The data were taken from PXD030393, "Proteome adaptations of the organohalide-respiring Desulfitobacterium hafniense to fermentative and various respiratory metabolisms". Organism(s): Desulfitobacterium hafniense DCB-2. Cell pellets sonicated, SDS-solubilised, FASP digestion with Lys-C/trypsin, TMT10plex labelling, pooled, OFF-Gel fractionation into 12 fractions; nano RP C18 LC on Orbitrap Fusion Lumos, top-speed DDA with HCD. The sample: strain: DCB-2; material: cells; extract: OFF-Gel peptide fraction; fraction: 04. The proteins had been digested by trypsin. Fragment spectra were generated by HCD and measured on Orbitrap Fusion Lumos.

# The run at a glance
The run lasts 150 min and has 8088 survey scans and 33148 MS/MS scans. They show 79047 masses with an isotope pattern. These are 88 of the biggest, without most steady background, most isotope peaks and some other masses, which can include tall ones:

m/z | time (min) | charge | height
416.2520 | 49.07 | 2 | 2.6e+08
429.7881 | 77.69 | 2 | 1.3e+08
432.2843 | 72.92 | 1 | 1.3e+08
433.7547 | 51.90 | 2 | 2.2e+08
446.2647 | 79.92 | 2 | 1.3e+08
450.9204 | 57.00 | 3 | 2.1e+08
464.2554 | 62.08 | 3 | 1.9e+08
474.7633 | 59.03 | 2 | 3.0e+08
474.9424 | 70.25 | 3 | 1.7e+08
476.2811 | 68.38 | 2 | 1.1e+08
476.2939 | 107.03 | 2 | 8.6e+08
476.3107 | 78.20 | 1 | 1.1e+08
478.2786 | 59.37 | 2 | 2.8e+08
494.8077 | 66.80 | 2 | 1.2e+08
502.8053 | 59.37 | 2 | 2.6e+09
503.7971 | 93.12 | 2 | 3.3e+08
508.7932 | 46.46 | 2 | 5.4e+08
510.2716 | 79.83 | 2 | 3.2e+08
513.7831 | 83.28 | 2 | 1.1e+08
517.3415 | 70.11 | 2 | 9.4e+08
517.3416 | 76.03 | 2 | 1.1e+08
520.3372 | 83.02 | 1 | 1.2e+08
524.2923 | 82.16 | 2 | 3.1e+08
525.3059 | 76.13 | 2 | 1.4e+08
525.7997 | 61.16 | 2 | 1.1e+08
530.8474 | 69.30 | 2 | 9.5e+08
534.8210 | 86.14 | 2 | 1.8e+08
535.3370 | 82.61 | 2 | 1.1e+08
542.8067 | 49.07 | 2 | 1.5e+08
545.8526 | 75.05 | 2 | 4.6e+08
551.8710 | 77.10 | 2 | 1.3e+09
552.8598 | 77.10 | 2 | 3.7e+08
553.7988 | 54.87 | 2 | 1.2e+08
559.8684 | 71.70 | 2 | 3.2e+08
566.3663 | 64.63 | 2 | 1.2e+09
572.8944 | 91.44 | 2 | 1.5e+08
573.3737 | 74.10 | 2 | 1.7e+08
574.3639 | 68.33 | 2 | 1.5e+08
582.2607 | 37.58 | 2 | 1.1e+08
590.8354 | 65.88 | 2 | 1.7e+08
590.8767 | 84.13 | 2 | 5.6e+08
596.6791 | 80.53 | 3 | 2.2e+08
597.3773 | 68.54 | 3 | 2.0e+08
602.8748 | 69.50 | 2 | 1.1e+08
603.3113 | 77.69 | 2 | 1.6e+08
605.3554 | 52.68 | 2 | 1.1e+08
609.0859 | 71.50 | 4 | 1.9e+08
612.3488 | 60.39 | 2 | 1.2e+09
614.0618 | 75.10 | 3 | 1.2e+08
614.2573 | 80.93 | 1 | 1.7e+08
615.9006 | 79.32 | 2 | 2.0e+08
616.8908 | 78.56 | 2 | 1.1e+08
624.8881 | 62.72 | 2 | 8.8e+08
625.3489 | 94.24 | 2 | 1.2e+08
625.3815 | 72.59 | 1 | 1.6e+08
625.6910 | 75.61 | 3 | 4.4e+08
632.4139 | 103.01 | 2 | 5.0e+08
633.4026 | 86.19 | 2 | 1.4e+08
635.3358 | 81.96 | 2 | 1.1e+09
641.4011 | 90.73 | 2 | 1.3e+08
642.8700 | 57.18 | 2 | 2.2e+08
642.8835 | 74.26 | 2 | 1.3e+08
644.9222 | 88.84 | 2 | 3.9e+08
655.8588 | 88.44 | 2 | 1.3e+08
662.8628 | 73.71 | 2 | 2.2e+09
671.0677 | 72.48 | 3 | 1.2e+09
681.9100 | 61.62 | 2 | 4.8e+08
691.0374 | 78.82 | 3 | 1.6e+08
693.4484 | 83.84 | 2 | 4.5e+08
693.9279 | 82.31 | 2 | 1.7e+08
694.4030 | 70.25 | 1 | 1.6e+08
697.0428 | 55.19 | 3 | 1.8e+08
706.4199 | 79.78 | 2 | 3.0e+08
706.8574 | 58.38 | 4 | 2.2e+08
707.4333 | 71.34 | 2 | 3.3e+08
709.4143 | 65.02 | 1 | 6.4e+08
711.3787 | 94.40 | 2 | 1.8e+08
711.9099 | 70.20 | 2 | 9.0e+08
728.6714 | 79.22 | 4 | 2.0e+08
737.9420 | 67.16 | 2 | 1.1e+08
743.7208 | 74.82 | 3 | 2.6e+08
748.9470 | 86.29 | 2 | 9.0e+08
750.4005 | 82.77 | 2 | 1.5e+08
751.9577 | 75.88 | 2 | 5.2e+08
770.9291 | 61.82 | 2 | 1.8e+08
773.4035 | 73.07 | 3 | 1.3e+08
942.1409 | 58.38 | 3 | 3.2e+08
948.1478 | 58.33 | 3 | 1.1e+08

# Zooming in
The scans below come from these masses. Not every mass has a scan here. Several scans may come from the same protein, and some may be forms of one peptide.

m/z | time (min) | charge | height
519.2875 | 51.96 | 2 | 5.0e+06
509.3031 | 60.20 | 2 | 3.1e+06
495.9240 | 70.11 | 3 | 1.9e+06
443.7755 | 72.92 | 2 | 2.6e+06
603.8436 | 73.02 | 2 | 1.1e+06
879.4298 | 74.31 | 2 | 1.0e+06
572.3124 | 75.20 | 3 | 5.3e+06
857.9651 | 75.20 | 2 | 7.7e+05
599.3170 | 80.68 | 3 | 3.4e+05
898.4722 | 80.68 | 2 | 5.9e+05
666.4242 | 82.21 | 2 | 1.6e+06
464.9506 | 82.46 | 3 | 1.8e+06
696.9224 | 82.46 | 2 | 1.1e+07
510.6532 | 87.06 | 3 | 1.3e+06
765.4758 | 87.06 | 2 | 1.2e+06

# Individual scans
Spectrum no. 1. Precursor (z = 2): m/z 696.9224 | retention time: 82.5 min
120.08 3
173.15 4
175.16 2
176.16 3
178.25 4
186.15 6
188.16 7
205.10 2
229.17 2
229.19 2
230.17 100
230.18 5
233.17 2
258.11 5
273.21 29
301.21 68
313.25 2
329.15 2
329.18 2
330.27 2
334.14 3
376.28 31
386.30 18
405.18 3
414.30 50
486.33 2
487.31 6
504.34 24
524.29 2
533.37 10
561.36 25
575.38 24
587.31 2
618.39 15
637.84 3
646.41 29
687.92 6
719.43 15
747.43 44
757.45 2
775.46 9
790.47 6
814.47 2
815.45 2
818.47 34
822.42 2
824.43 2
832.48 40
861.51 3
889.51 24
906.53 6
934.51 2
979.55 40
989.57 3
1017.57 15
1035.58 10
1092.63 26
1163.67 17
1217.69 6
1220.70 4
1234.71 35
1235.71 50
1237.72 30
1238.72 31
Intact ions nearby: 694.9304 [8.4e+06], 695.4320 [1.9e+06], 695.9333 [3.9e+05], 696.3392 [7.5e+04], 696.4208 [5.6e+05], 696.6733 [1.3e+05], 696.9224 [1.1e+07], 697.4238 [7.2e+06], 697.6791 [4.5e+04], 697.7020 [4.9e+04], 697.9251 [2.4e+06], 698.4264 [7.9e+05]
Plausible peptides: {"[TMT6plex]-ALFGEAAQK[TMT6plex]": "high, 99%"}
From: 3-oxoacyl-[acyl-carrier-protein] synthase 2 (Dhaf_3814, B8FRS0)
Annotation: imm(F) (120.08) | internal FG (205.10) | cleaved tag (230.17) | internal GEA (258.11) | a1+ (273.21) | b1+ (301.21) | internal GEAA (329.15) | internal FGE (334.14) | y1+ (376.28) | a2+ (386.30) | internal FGEA (405.18) | b2+ (414.30) | y2-H2O+ (486.33) | y2-NH3+ (487.31) | y2+ (504.34) | a3+ (533.37) | b3+ (561.36) | y3+ (575.38) | b4+ (618.39) | y4+ (646.41) | precursor-H2O++ (687.92) | a5+ (719.43) | b5+ (747.43) | y5-H2O+ (757.45) | y5+ (775.46) | a6+ (790.47) | y6-H2O+ (814.47) | y6-NH3+ (815.45) | b6+ (818.47) | y6+ (832.48) | a7+ (861.51) | b7+ (889.51) | y7+ (979.55) | a8+ (989.57) | b8+ (1017.57) | y8+ (1092.63)

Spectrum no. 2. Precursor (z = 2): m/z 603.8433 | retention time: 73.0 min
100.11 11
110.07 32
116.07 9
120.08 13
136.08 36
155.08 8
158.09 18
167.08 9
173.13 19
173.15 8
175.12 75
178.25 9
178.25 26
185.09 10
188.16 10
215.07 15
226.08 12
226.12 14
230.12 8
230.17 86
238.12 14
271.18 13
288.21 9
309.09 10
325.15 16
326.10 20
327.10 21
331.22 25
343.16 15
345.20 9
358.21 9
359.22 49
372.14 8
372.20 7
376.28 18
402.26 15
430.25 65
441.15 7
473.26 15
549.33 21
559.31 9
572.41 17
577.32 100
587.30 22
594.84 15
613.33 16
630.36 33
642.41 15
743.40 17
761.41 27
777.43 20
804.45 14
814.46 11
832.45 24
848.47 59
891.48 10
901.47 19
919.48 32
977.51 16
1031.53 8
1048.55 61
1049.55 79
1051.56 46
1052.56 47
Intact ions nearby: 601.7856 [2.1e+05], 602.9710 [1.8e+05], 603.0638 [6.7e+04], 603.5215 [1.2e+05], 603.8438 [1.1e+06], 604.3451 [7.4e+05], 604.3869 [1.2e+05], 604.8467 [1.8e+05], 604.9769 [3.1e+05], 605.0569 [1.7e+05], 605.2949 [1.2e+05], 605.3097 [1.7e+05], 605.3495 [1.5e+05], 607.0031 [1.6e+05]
Plausible peptides: {"[TMT6plex]-EAFPSASIR": "high, 99%"}
From: ABC transporter related (Dhaf_4465, B8FVR6)
Annotation: imm(F) (120.08) | y1-NH3+ (158.09) | internal PS-H2O (167.08) | y1+ (175.12) | internal PS (185.09) | cleaved tag (230.17) | y2-NH3+ (271.18) | y2+ (288.21) | a1+ (331.22) | internal PSAS (343.16) | y3-NH3+ (358.21) | b1+ (359.22) | a2+ (402.26) | b2+ (430.25) | a3+ (549.33) | b3-H2O+ (559.31) | b3+ (577.32) | precursor-H2O++ (594.84) | y6-NH3+ (613.33) | y6+ (630.36) | b5-H2O+ (743.40) | b5+ (761.41) | y7+ (777.43) | a6+ (804.45) | b6+ (832.45) | y8+ (848.47) | a7+ (891.48) | b7-H2O+ (901.47) | b7+ (919.48)

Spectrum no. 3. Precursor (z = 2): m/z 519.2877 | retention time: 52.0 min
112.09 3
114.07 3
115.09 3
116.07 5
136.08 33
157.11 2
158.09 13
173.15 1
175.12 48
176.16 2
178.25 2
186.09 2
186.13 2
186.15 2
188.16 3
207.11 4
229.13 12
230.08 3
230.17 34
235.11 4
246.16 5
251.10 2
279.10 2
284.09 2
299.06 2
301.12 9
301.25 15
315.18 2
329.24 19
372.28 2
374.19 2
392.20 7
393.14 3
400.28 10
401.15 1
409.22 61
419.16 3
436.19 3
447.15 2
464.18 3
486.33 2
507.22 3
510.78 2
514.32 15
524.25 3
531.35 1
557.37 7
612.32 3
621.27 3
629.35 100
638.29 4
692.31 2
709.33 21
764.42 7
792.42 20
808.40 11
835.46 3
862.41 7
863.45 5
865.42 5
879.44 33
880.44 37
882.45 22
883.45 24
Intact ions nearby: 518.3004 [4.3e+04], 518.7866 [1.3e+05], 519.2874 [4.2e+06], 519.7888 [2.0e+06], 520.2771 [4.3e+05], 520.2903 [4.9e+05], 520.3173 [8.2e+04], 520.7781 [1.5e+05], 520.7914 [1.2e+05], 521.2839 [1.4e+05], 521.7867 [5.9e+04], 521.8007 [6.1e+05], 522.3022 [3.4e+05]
Plausible peptides: {"[TMT6plex]-VANDYAR": "high, 99%"}
From: DNA gyrase subunit B (gyrB, B8FXX0)
Annotation: imm(R-NH3) (112.09) | imm(Y) (136.08) | y1-H2O+ (157.11) | y1-NH3+ (158.09) | y1+ (175.12) | internal AN (186.09) | internal YA-CO (207.11) | y2-NH3+ (229.13) | internal ND (230.08) | cleaved tag (230.17) | internal YA (235.11) | y2+ (246.16) | internal DY-CO (251.10) | internal DY (279.10) | internal AND (301.12) | a1+ (301.25) | b1+ (329.24) | a2+ (372.28) | y3-NH3+ (392.20) | internal NDY (393.14) | b2+ (400.28) | y3+ (409.22) | internal ANDY (464.18) | a3+ (486.33) | y4-NH3+ (507.22) | precursor-NH3++ (510.78) | b3+ (514.32) | y4+ (524.25) | b4-NH3+ (612.32) | y5-NH3+ (621.27) | b4+ (629.35) | y5+ (638.29) | y6-NH3+ (692.31) | y6+ (709.33) | a5+ (764.42) | b5+ (792.42) | a6+ (835.46) | b6+ (863.45)

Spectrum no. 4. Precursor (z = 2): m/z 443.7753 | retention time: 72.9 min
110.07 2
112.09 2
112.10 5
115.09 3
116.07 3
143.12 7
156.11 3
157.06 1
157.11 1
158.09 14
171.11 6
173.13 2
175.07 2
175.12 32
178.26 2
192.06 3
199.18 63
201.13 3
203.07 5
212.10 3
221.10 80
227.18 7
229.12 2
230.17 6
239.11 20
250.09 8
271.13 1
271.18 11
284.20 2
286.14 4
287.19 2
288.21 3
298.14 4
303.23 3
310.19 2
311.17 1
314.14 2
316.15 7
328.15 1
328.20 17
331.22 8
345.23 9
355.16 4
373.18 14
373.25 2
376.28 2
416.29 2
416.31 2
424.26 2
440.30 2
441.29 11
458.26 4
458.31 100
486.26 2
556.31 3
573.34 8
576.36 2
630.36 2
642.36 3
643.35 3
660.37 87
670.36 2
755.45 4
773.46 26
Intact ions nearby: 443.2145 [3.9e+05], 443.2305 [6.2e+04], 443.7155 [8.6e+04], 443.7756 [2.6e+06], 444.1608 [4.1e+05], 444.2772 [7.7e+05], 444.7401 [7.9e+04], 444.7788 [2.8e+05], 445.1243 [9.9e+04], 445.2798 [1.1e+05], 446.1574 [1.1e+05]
Plausible peptides: {"IISDLGLR": "high, 99%"}
From: Small ribosomal subunit protein uS15 (rpsO, Q24UJ1)
Annotation: imm(R-NH3) (112.09) | internal LG-CO (143.12) | y1-H2O+ (157.11) | y1-NH3+ (158.09) | internal LG (171.11) | internal IS-CO (173.13) | internal SD-CO (175.07) | y1+ (175.12) | a2+ (199.18) | internal IS (201.13) | internal SD (203.07) | b2+ (227.18) | internal DL (229.12) | y2-NH3+ (271.18) | internal LGL (284.20) | internal DLG (286.14) | y2+ (288.21) | internal ISD-H2O (298.14) | internal ISD (316.15) | y3-NH3+ (328.20) | y3+ (345.23) | internal SDLG (373.18) | y4-H2O+ (440.30) | y4-NH3+ (441.29) | y4+ (458.31) | y5-NH3+ (556.31) | y5+ (573.34) | y6-H2O+ (642.36) | y6-NH3+ (643.35) | y6+ (660.37) | y7-H2O+ (755.45) | y7+ (773.46)

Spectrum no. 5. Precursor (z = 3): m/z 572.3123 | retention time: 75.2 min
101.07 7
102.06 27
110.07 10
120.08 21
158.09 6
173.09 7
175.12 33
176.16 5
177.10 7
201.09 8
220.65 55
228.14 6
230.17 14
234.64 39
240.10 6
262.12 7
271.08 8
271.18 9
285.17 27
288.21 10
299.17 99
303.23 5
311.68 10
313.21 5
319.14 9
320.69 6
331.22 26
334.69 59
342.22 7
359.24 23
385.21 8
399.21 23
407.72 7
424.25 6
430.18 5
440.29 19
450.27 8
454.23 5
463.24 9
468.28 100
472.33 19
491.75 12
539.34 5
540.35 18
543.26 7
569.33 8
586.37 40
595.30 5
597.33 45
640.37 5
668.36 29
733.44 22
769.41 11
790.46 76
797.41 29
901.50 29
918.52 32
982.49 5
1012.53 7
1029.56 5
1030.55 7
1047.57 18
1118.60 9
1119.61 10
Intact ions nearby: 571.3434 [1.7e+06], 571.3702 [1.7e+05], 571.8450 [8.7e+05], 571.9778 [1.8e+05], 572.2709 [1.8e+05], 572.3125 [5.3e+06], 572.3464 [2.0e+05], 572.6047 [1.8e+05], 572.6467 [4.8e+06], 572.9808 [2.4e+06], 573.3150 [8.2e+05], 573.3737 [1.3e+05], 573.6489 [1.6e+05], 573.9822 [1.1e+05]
Plausible peptides: {"[TMT6plex]-THEAEQGFNLALR": "high, 99%"}
From: Reductive dehalogenase (Dhaf_0713, B8FVZ1)
Annotation: imm(Q) (101.07) | imm(E) (102.06) | imm(H) (110.07) | imm(F) (120.08) | y1-NH3+ (158.09) | internal EA-CO (173.09) | y1+ (175.12) | internal EA (201.09) | internal NL (228.14) | cleaved tag (230.17) | b2++ (234.64) | internal FN (262.12) | y2-NH3+ (271.18) | y2+ (288.21) | b3++ (299.17) | a1+ (303.23) | internal GFN (319.14) | b1+ (331.22) | b4++ (334.69) | y3-NH3+ (342.22) | y3+ (359.24) | b5++ (399.21) | a2+ (440.29) | b2-H2O+ (450.27) | b6-H2O++ (454.23) | b6++ (463.24) | b2+ (468.28) | y4+ (472.33) | b7++ (491.75) | a3+ (569.33) | y5+ (586.37) | b3+ (597.33) | a4+ (640.37) | b4+ (668.36) | y6+ (733.44) | a5+ (769.41) | y7+ (790.46) | b5+ (797.41) | y8-NH3+ (901.50) | y8+ (918.52) | b7+ (982.49) | y9-H2O+ (1029.56) | y9-NH3+ (1030.55) | y9+ (1047.57) | y10+ (1118.60) | y10+ isotope (1119.61)

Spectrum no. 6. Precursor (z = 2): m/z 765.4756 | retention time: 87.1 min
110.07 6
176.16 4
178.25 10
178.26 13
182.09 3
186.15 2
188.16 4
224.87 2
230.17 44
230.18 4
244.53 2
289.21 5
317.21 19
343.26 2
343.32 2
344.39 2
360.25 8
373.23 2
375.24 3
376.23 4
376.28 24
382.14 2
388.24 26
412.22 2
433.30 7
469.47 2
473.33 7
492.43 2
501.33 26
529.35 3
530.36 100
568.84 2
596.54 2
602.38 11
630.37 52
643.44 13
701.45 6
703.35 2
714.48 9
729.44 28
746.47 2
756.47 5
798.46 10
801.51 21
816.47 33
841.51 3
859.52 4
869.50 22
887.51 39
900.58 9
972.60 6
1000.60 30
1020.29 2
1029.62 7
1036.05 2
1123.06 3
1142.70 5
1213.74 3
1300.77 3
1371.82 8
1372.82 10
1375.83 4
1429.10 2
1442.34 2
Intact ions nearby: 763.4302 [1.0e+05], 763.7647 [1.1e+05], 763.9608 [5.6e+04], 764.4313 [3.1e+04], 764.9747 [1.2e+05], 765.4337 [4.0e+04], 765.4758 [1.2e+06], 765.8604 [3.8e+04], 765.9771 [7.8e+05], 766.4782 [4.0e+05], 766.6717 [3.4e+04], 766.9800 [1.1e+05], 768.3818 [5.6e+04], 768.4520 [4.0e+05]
Plausible peptides: {"[TMT6plex]-SALEVSALPGK[TMT6plex]": "high, 99%"}
From: DNA gyrase subunit B (gyrB, B8FXX0)
Annotation: cleaved tag (230.17) | a1+ (289.21) | b1+ (317.21) | a2+ (360.25) | y1+ (376.28) | b2+ (388.24) | y2+ (433.30) | a3+ (473.33) | b3+ (501.33) | y3+ (530.36) | a4+ (602.38) | b4+ (630.37) | y4+ (643.44) | a5+ (701.45) | y5+ (714.48) | b5+ (729.44) | precursor-H2O++ (756.47) | b6-H2O+ (798.46) | y6+ (801.51) | b6+ (816.47) | a7+ (859.52) | b7-H2O+ (869.50) | b7+ (887.51) | y7+ (900.58) | a8+ (972.60) | b8+ (1000.60) | y8+ (1029.62) | y9+ (1142.70) | y10+ (1213.74)

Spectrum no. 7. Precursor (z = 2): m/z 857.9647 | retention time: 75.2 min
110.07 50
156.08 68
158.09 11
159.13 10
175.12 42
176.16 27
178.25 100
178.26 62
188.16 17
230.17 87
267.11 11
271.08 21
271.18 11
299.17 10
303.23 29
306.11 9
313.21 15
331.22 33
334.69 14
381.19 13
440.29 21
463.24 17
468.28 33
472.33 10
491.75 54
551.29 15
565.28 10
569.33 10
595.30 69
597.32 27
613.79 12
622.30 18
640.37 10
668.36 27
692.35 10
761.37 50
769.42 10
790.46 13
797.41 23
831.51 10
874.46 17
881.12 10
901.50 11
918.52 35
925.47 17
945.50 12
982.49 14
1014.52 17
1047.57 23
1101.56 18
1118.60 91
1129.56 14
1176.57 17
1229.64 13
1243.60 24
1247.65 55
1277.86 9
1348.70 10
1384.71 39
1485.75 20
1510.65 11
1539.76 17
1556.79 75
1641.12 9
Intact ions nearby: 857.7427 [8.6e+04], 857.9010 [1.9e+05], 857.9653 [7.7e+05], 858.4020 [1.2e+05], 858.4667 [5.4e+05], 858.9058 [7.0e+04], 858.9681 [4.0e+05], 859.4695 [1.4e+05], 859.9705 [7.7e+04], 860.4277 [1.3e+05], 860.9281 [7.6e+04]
The same neutral mass as scan 5, at another charge and at about the same time. Recurring here: that scan's b7+, b7++, y1+, y4+, y7+, y8+, y9+ and y10+.
Plausible peptides: {"[TMT6plex]-THEAEQGFNLALR": "high, 99%"}
From: Reductive dehalogenase (Dhaf_0713, B8FVZ1)
Annotation: imm(H) (110.07) | y1-NH3+ (158.09) | y1+ (175.12) | cleaved tag (230.17) | internal HE (267.11) | y2-NH3+ (271.18) | a1+ (303.23) | b1+ (331.22) | a2+ (440.29) | b6++ (463.24) | b2+ (468.28) | y4+ (472.33) | b7++ (491.75) | b8++ (565.28) | a3+ (569.33) | b3+ (597.32) | b9-NH3++ (613.79) | b9++ (622.30) | a4+ (640.37) | b4+ (668.36) | a5+ (769.42) | y7+ (790.46) | b5+ (797.41) | y8-NH3+ (901.50) | y8+ (918.52) | b6+ (925.47) | b7+ (982.49) | y9+ (1047.57) | a8+ (1101.56) | y10+ (1118.60) | b8+ (1129.56) | y11-H2O+ (1229.64) | b9+ (1243.60) | y11+ (1247.65) | y12+ (1384.71)

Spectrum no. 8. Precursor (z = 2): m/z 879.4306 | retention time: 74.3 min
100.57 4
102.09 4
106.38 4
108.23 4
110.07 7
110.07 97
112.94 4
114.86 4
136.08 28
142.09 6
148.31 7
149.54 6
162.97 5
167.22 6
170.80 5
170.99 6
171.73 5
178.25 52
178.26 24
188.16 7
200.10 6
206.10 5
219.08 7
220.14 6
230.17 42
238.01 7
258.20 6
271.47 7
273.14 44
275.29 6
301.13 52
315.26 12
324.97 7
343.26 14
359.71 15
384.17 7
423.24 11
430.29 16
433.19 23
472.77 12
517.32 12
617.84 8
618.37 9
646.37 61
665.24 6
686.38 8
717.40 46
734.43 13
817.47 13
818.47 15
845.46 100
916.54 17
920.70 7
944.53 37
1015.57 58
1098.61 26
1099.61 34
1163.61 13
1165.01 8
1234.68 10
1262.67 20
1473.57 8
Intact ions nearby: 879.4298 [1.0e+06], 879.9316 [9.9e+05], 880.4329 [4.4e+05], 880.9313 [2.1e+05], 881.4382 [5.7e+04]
Plausible peptides: {"[TMT6plex]-LSSEAQVAM[Oxidation]YHYN": "high, 99%"}
From: Reductive dehalogenase (Dhaf_0713, B8FVZ1)
Annotation: imm(H) (110.07) | imm(Y) (136.08) | internal AQ (200.10) | internal AM[Oxidation] (219.08) | cleaved tag (230.17) | internal YH-CO (273.14) | internal YH (301.13) | a1+ (315.26) | b1+ (343.26) | b2+ (430.29) | y3+ (433.19) | b3+ (517.32) | a4+ (618.37) | b4+ (646.37) | b5+ (717.40) | a6+ (817.47) | b6+ (845.46) | a7+ (916.54) | b7+ (944.53) | b8+ (1015.57) | b9-CH4SO+ (1098.61) | b9-CH4SO+ isotope (1099.61)

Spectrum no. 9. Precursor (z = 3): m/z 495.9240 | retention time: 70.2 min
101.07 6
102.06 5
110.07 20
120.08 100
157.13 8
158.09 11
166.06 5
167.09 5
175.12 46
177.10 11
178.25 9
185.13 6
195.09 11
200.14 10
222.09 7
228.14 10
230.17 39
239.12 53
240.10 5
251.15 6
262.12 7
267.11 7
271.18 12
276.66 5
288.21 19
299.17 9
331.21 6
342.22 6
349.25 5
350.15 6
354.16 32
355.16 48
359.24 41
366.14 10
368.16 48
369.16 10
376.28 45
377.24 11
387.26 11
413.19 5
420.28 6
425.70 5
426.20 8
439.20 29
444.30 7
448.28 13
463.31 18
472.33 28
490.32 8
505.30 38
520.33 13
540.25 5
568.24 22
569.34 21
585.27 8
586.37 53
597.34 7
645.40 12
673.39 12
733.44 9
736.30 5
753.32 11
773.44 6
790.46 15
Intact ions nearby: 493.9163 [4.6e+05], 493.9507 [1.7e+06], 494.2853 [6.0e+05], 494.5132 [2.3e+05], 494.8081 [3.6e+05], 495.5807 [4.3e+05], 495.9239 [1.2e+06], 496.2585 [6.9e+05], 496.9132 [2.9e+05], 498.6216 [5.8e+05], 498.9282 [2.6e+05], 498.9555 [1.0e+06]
Against scan 7, this peptide measures about 229.16 Da lighter. The peaks in common include scan 7's y1+, y4+ and y7+. Moved by the same mass: scan 7's b2+ to 239.12, b3+ to 368.16, b4+ to 439.20, b5+ to 568.24, b7+ to 753.32.
Plausible peptides: {"THEAEQGFNLALR": "high, 99%"}
From: Reductive dehalogenase (Dhaf_0713, B8FVZ1)
Annotation: imm(Q) (101.07) | imm(E) (102.06) | imm(H) (110.07) | imm(F) (120.08) | internal LA-CO (157.13) | y1-NH3+ (158.09) | y1+ (175.12) | internal LA (185.13) | internal NL-CO (200.14) | internal NL (228.14) | b2+ (239.12) | internal FN (262.12) | internal HE (267.11) | y2-NH3+ (271.18) | y2+ (288.21) | internal NLA (299.17) | y3-NH3+ (342.22) | b3-H2O+ (350.15) | y3+ (359.24) | b3+ (368.16) | b4+ (439.20) | y4+ (472.33) | a5+ (540.25) | b5+ (568.24) | y5-NH3+ (569.34) | y5+ (586.37) | y6+ (733.44) | b7-NH3+ (736.30) | b7+ (753.32) | y7-NH3+ (773.44) | y7+ (790.46)

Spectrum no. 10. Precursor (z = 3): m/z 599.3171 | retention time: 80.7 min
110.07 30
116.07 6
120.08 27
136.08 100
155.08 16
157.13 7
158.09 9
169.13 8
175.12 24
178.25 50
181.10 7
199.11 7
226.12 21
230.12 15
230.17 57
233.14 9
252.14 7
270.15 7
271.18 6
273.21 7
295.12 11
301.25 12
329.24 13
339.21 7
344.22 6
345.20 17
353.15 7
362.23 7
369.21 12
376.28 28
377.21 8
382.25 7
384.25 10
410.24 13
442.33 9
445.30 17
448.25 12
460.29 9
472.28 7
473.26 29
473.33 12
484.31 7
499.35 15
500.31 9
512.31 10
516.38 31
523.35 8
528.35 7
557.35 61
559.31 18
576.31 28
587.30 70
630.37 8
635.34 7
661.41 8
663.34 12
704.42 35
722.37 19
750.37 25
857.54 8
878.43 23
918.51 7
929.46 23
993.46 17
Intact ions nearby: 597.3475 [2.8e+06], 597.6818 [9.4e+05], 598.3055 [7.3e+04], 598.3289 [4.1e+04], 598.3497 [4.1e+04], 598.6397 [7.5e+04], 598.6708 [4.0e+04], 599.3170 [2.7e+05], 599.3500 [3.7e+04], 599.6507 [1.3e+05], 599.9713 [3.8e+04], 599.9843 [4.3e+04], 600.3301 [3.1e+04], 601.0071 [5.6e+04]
Plausible peptides: {"[TMT6plex]-M[Oxidation]AQSTNDVFPTAIR": "high, 99%"}
From: Aspartate ammonia-lyase (Dhaf_4355, B8FVF8)
Annotation: imm(F) (120.08) | y1-NH3+ (158.09) | y1+ (175.12) | cleaved tag (230.17) | internal PTA-H2O (252.14) | internal PTA (270.15) | y2-NH3+ (271.18) | b1+ (377.21) | b2-CH4SO+ (384.25) | b2+ (448.25) | y4+ (460.29) | b3-CH4SO+ (512.31) | y5+ (557.35) | b3+ (576.31) | a4+ (635.34) | b4+ (663.34) | y6+ (704.42) | b6+ (878.43) | y8+ (918.51) | b7-CH4SO+ (929.46) | b7+ (993.46)

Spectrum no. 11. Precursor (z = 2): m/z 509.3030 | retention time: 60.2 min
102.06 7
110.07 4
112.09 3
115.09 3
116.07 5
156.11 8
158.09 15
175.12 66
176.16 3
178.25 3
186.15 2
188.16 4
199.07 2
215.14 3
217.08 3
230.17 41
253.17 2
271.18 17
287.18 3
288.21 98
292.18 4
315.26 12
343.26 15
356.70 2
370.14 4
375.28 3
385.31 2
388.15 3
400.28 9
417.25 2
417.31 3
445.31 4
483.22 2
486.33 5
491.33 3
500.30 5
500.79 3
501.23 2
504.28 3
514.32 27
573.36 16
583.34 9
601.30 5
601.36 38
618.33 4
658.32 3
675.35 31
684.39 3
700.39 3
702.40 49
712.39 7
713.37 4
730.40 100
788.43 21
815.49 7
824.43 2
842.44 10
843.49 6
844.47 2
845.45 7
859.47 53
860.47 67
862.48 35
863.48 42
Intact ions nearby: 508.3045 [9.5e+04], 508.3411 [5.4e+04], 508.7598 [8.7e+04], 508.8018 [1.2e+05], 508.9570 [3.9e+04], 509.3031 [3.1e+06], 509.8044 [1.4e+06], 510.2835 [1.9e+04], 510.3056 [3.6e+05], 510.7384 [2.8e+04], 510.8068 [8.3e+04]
Plausible peptides: {"[TMT6plex]-LGNSEIR": "high, 99%"}
From: DNA gyrase subunit B (gyrB, B8FXX0)
Annotation: imm(E) (102.06) | imm(R-NH3) (112.09) | y1-NH3+ (158.09) | y1+ (175.12) | internal SE-H2O (199.07) | internal SE (217.08) | cleaved tag (230.17) | y2-NH3+ (271.18) | y2+ (288.21) | a1+ (315.26) | b1+ (343.26) | internal GNSE (388.15) | b2+ (400.28) | y3+ (417.25) | a3+ (486.33) | precursor-H2O++ (500.30) | precursor-NH3++ (500.79) | y4+ (504.28) | b3+ (514.32) | a4+ (573.36) | b4-H2O+ (583.34) | y5-NH3+ (601.30) | b4+ (601.36) | y5+ (618.33) | y6-NH3+ (658.32) | y6+ (675.35) | a5+ (702.40) | b5-H2O+ (712.39) | b5-NH3+ (713.37) | b5+ (730.40) | a6+ (815.49) | b6+ (843.49)

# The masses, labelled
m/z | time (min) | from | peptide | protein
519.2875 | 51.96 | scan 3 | [TMT6plex]-VANDYAR | gyrB
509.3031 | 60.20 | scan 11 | [TMT6plex]-LGNSEIR | gyrB
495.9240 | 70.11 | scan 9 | THEAEQGFNLALR | Reductive dehalogenase (B8FVZ1)
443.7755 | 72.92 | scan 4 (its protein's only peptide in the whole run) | IISDLGLR | rpsO (rests on one peptide)
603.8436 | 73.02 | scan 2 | [TMT6plex]-EAFPSASIR | ABC transporter related (B8FVR6)
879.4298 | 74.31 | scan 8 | [TMT6plex]-LSSEAQVAM[Oxidation]YHYN | Reductive dehalogenase (B8FVZ1)
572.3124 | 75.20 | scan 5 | [TMT6plex]-THEAEQGFNLALR | Reductive dehalogenase (B8FVZ1)
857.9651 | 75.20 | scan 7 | [TMT6plex]-THEAEQGFNLALR | Reductive dehalogenase (B8FVZ1)
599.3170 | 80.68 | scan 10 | [TMT6plex]-M[Oxidation]AQSTNDVFPTAIR | Aspartate ammonia-lyase (B8FVF8)
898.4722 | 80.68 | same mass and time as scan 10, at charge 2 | [TMT6plex]-M[Oxidation]AQSTNDVFPTAIR | Aspartate ammonia-lyase (B8FVF8)
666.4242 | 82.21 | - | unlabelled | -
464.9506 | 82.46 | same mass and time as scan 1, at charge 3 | [TMT6plex]-ALFGEAAQK[TMT6plex] | 3-oxoacyl-[acyl-carrier-protein] synthase 2 (B8FRS0)
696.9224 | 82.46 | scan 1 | [TMT6plex]-ALFGEAAQK[TMT6plex] | 3-oxoacyl-[acyl-carrier-protein] synthase 2 (B8FRS0)
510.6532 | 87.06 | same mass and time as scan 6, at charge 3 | [TMT6plex]-SALEVSALPGK[TMT6plex] | gyrB
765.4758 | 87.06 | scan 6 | [TMT6plex]-SALEVSALPGK[TMT6plex] | gyrB

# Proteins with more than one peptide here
- Scans 3, 6 and 11: 3 peptides of DNA gyrase subunit B (gyrB, B8FXX0). These scans cover residues 303-309, 351-357 and 407-417 of its 644 residues.
- Scans 5, 7, 8 and 9: 2 peptides of Reductive dehalogenase (Dhaf_0713, B8FVZ1). These scans cover residues 100-112 and 115-127 of its 458 residues.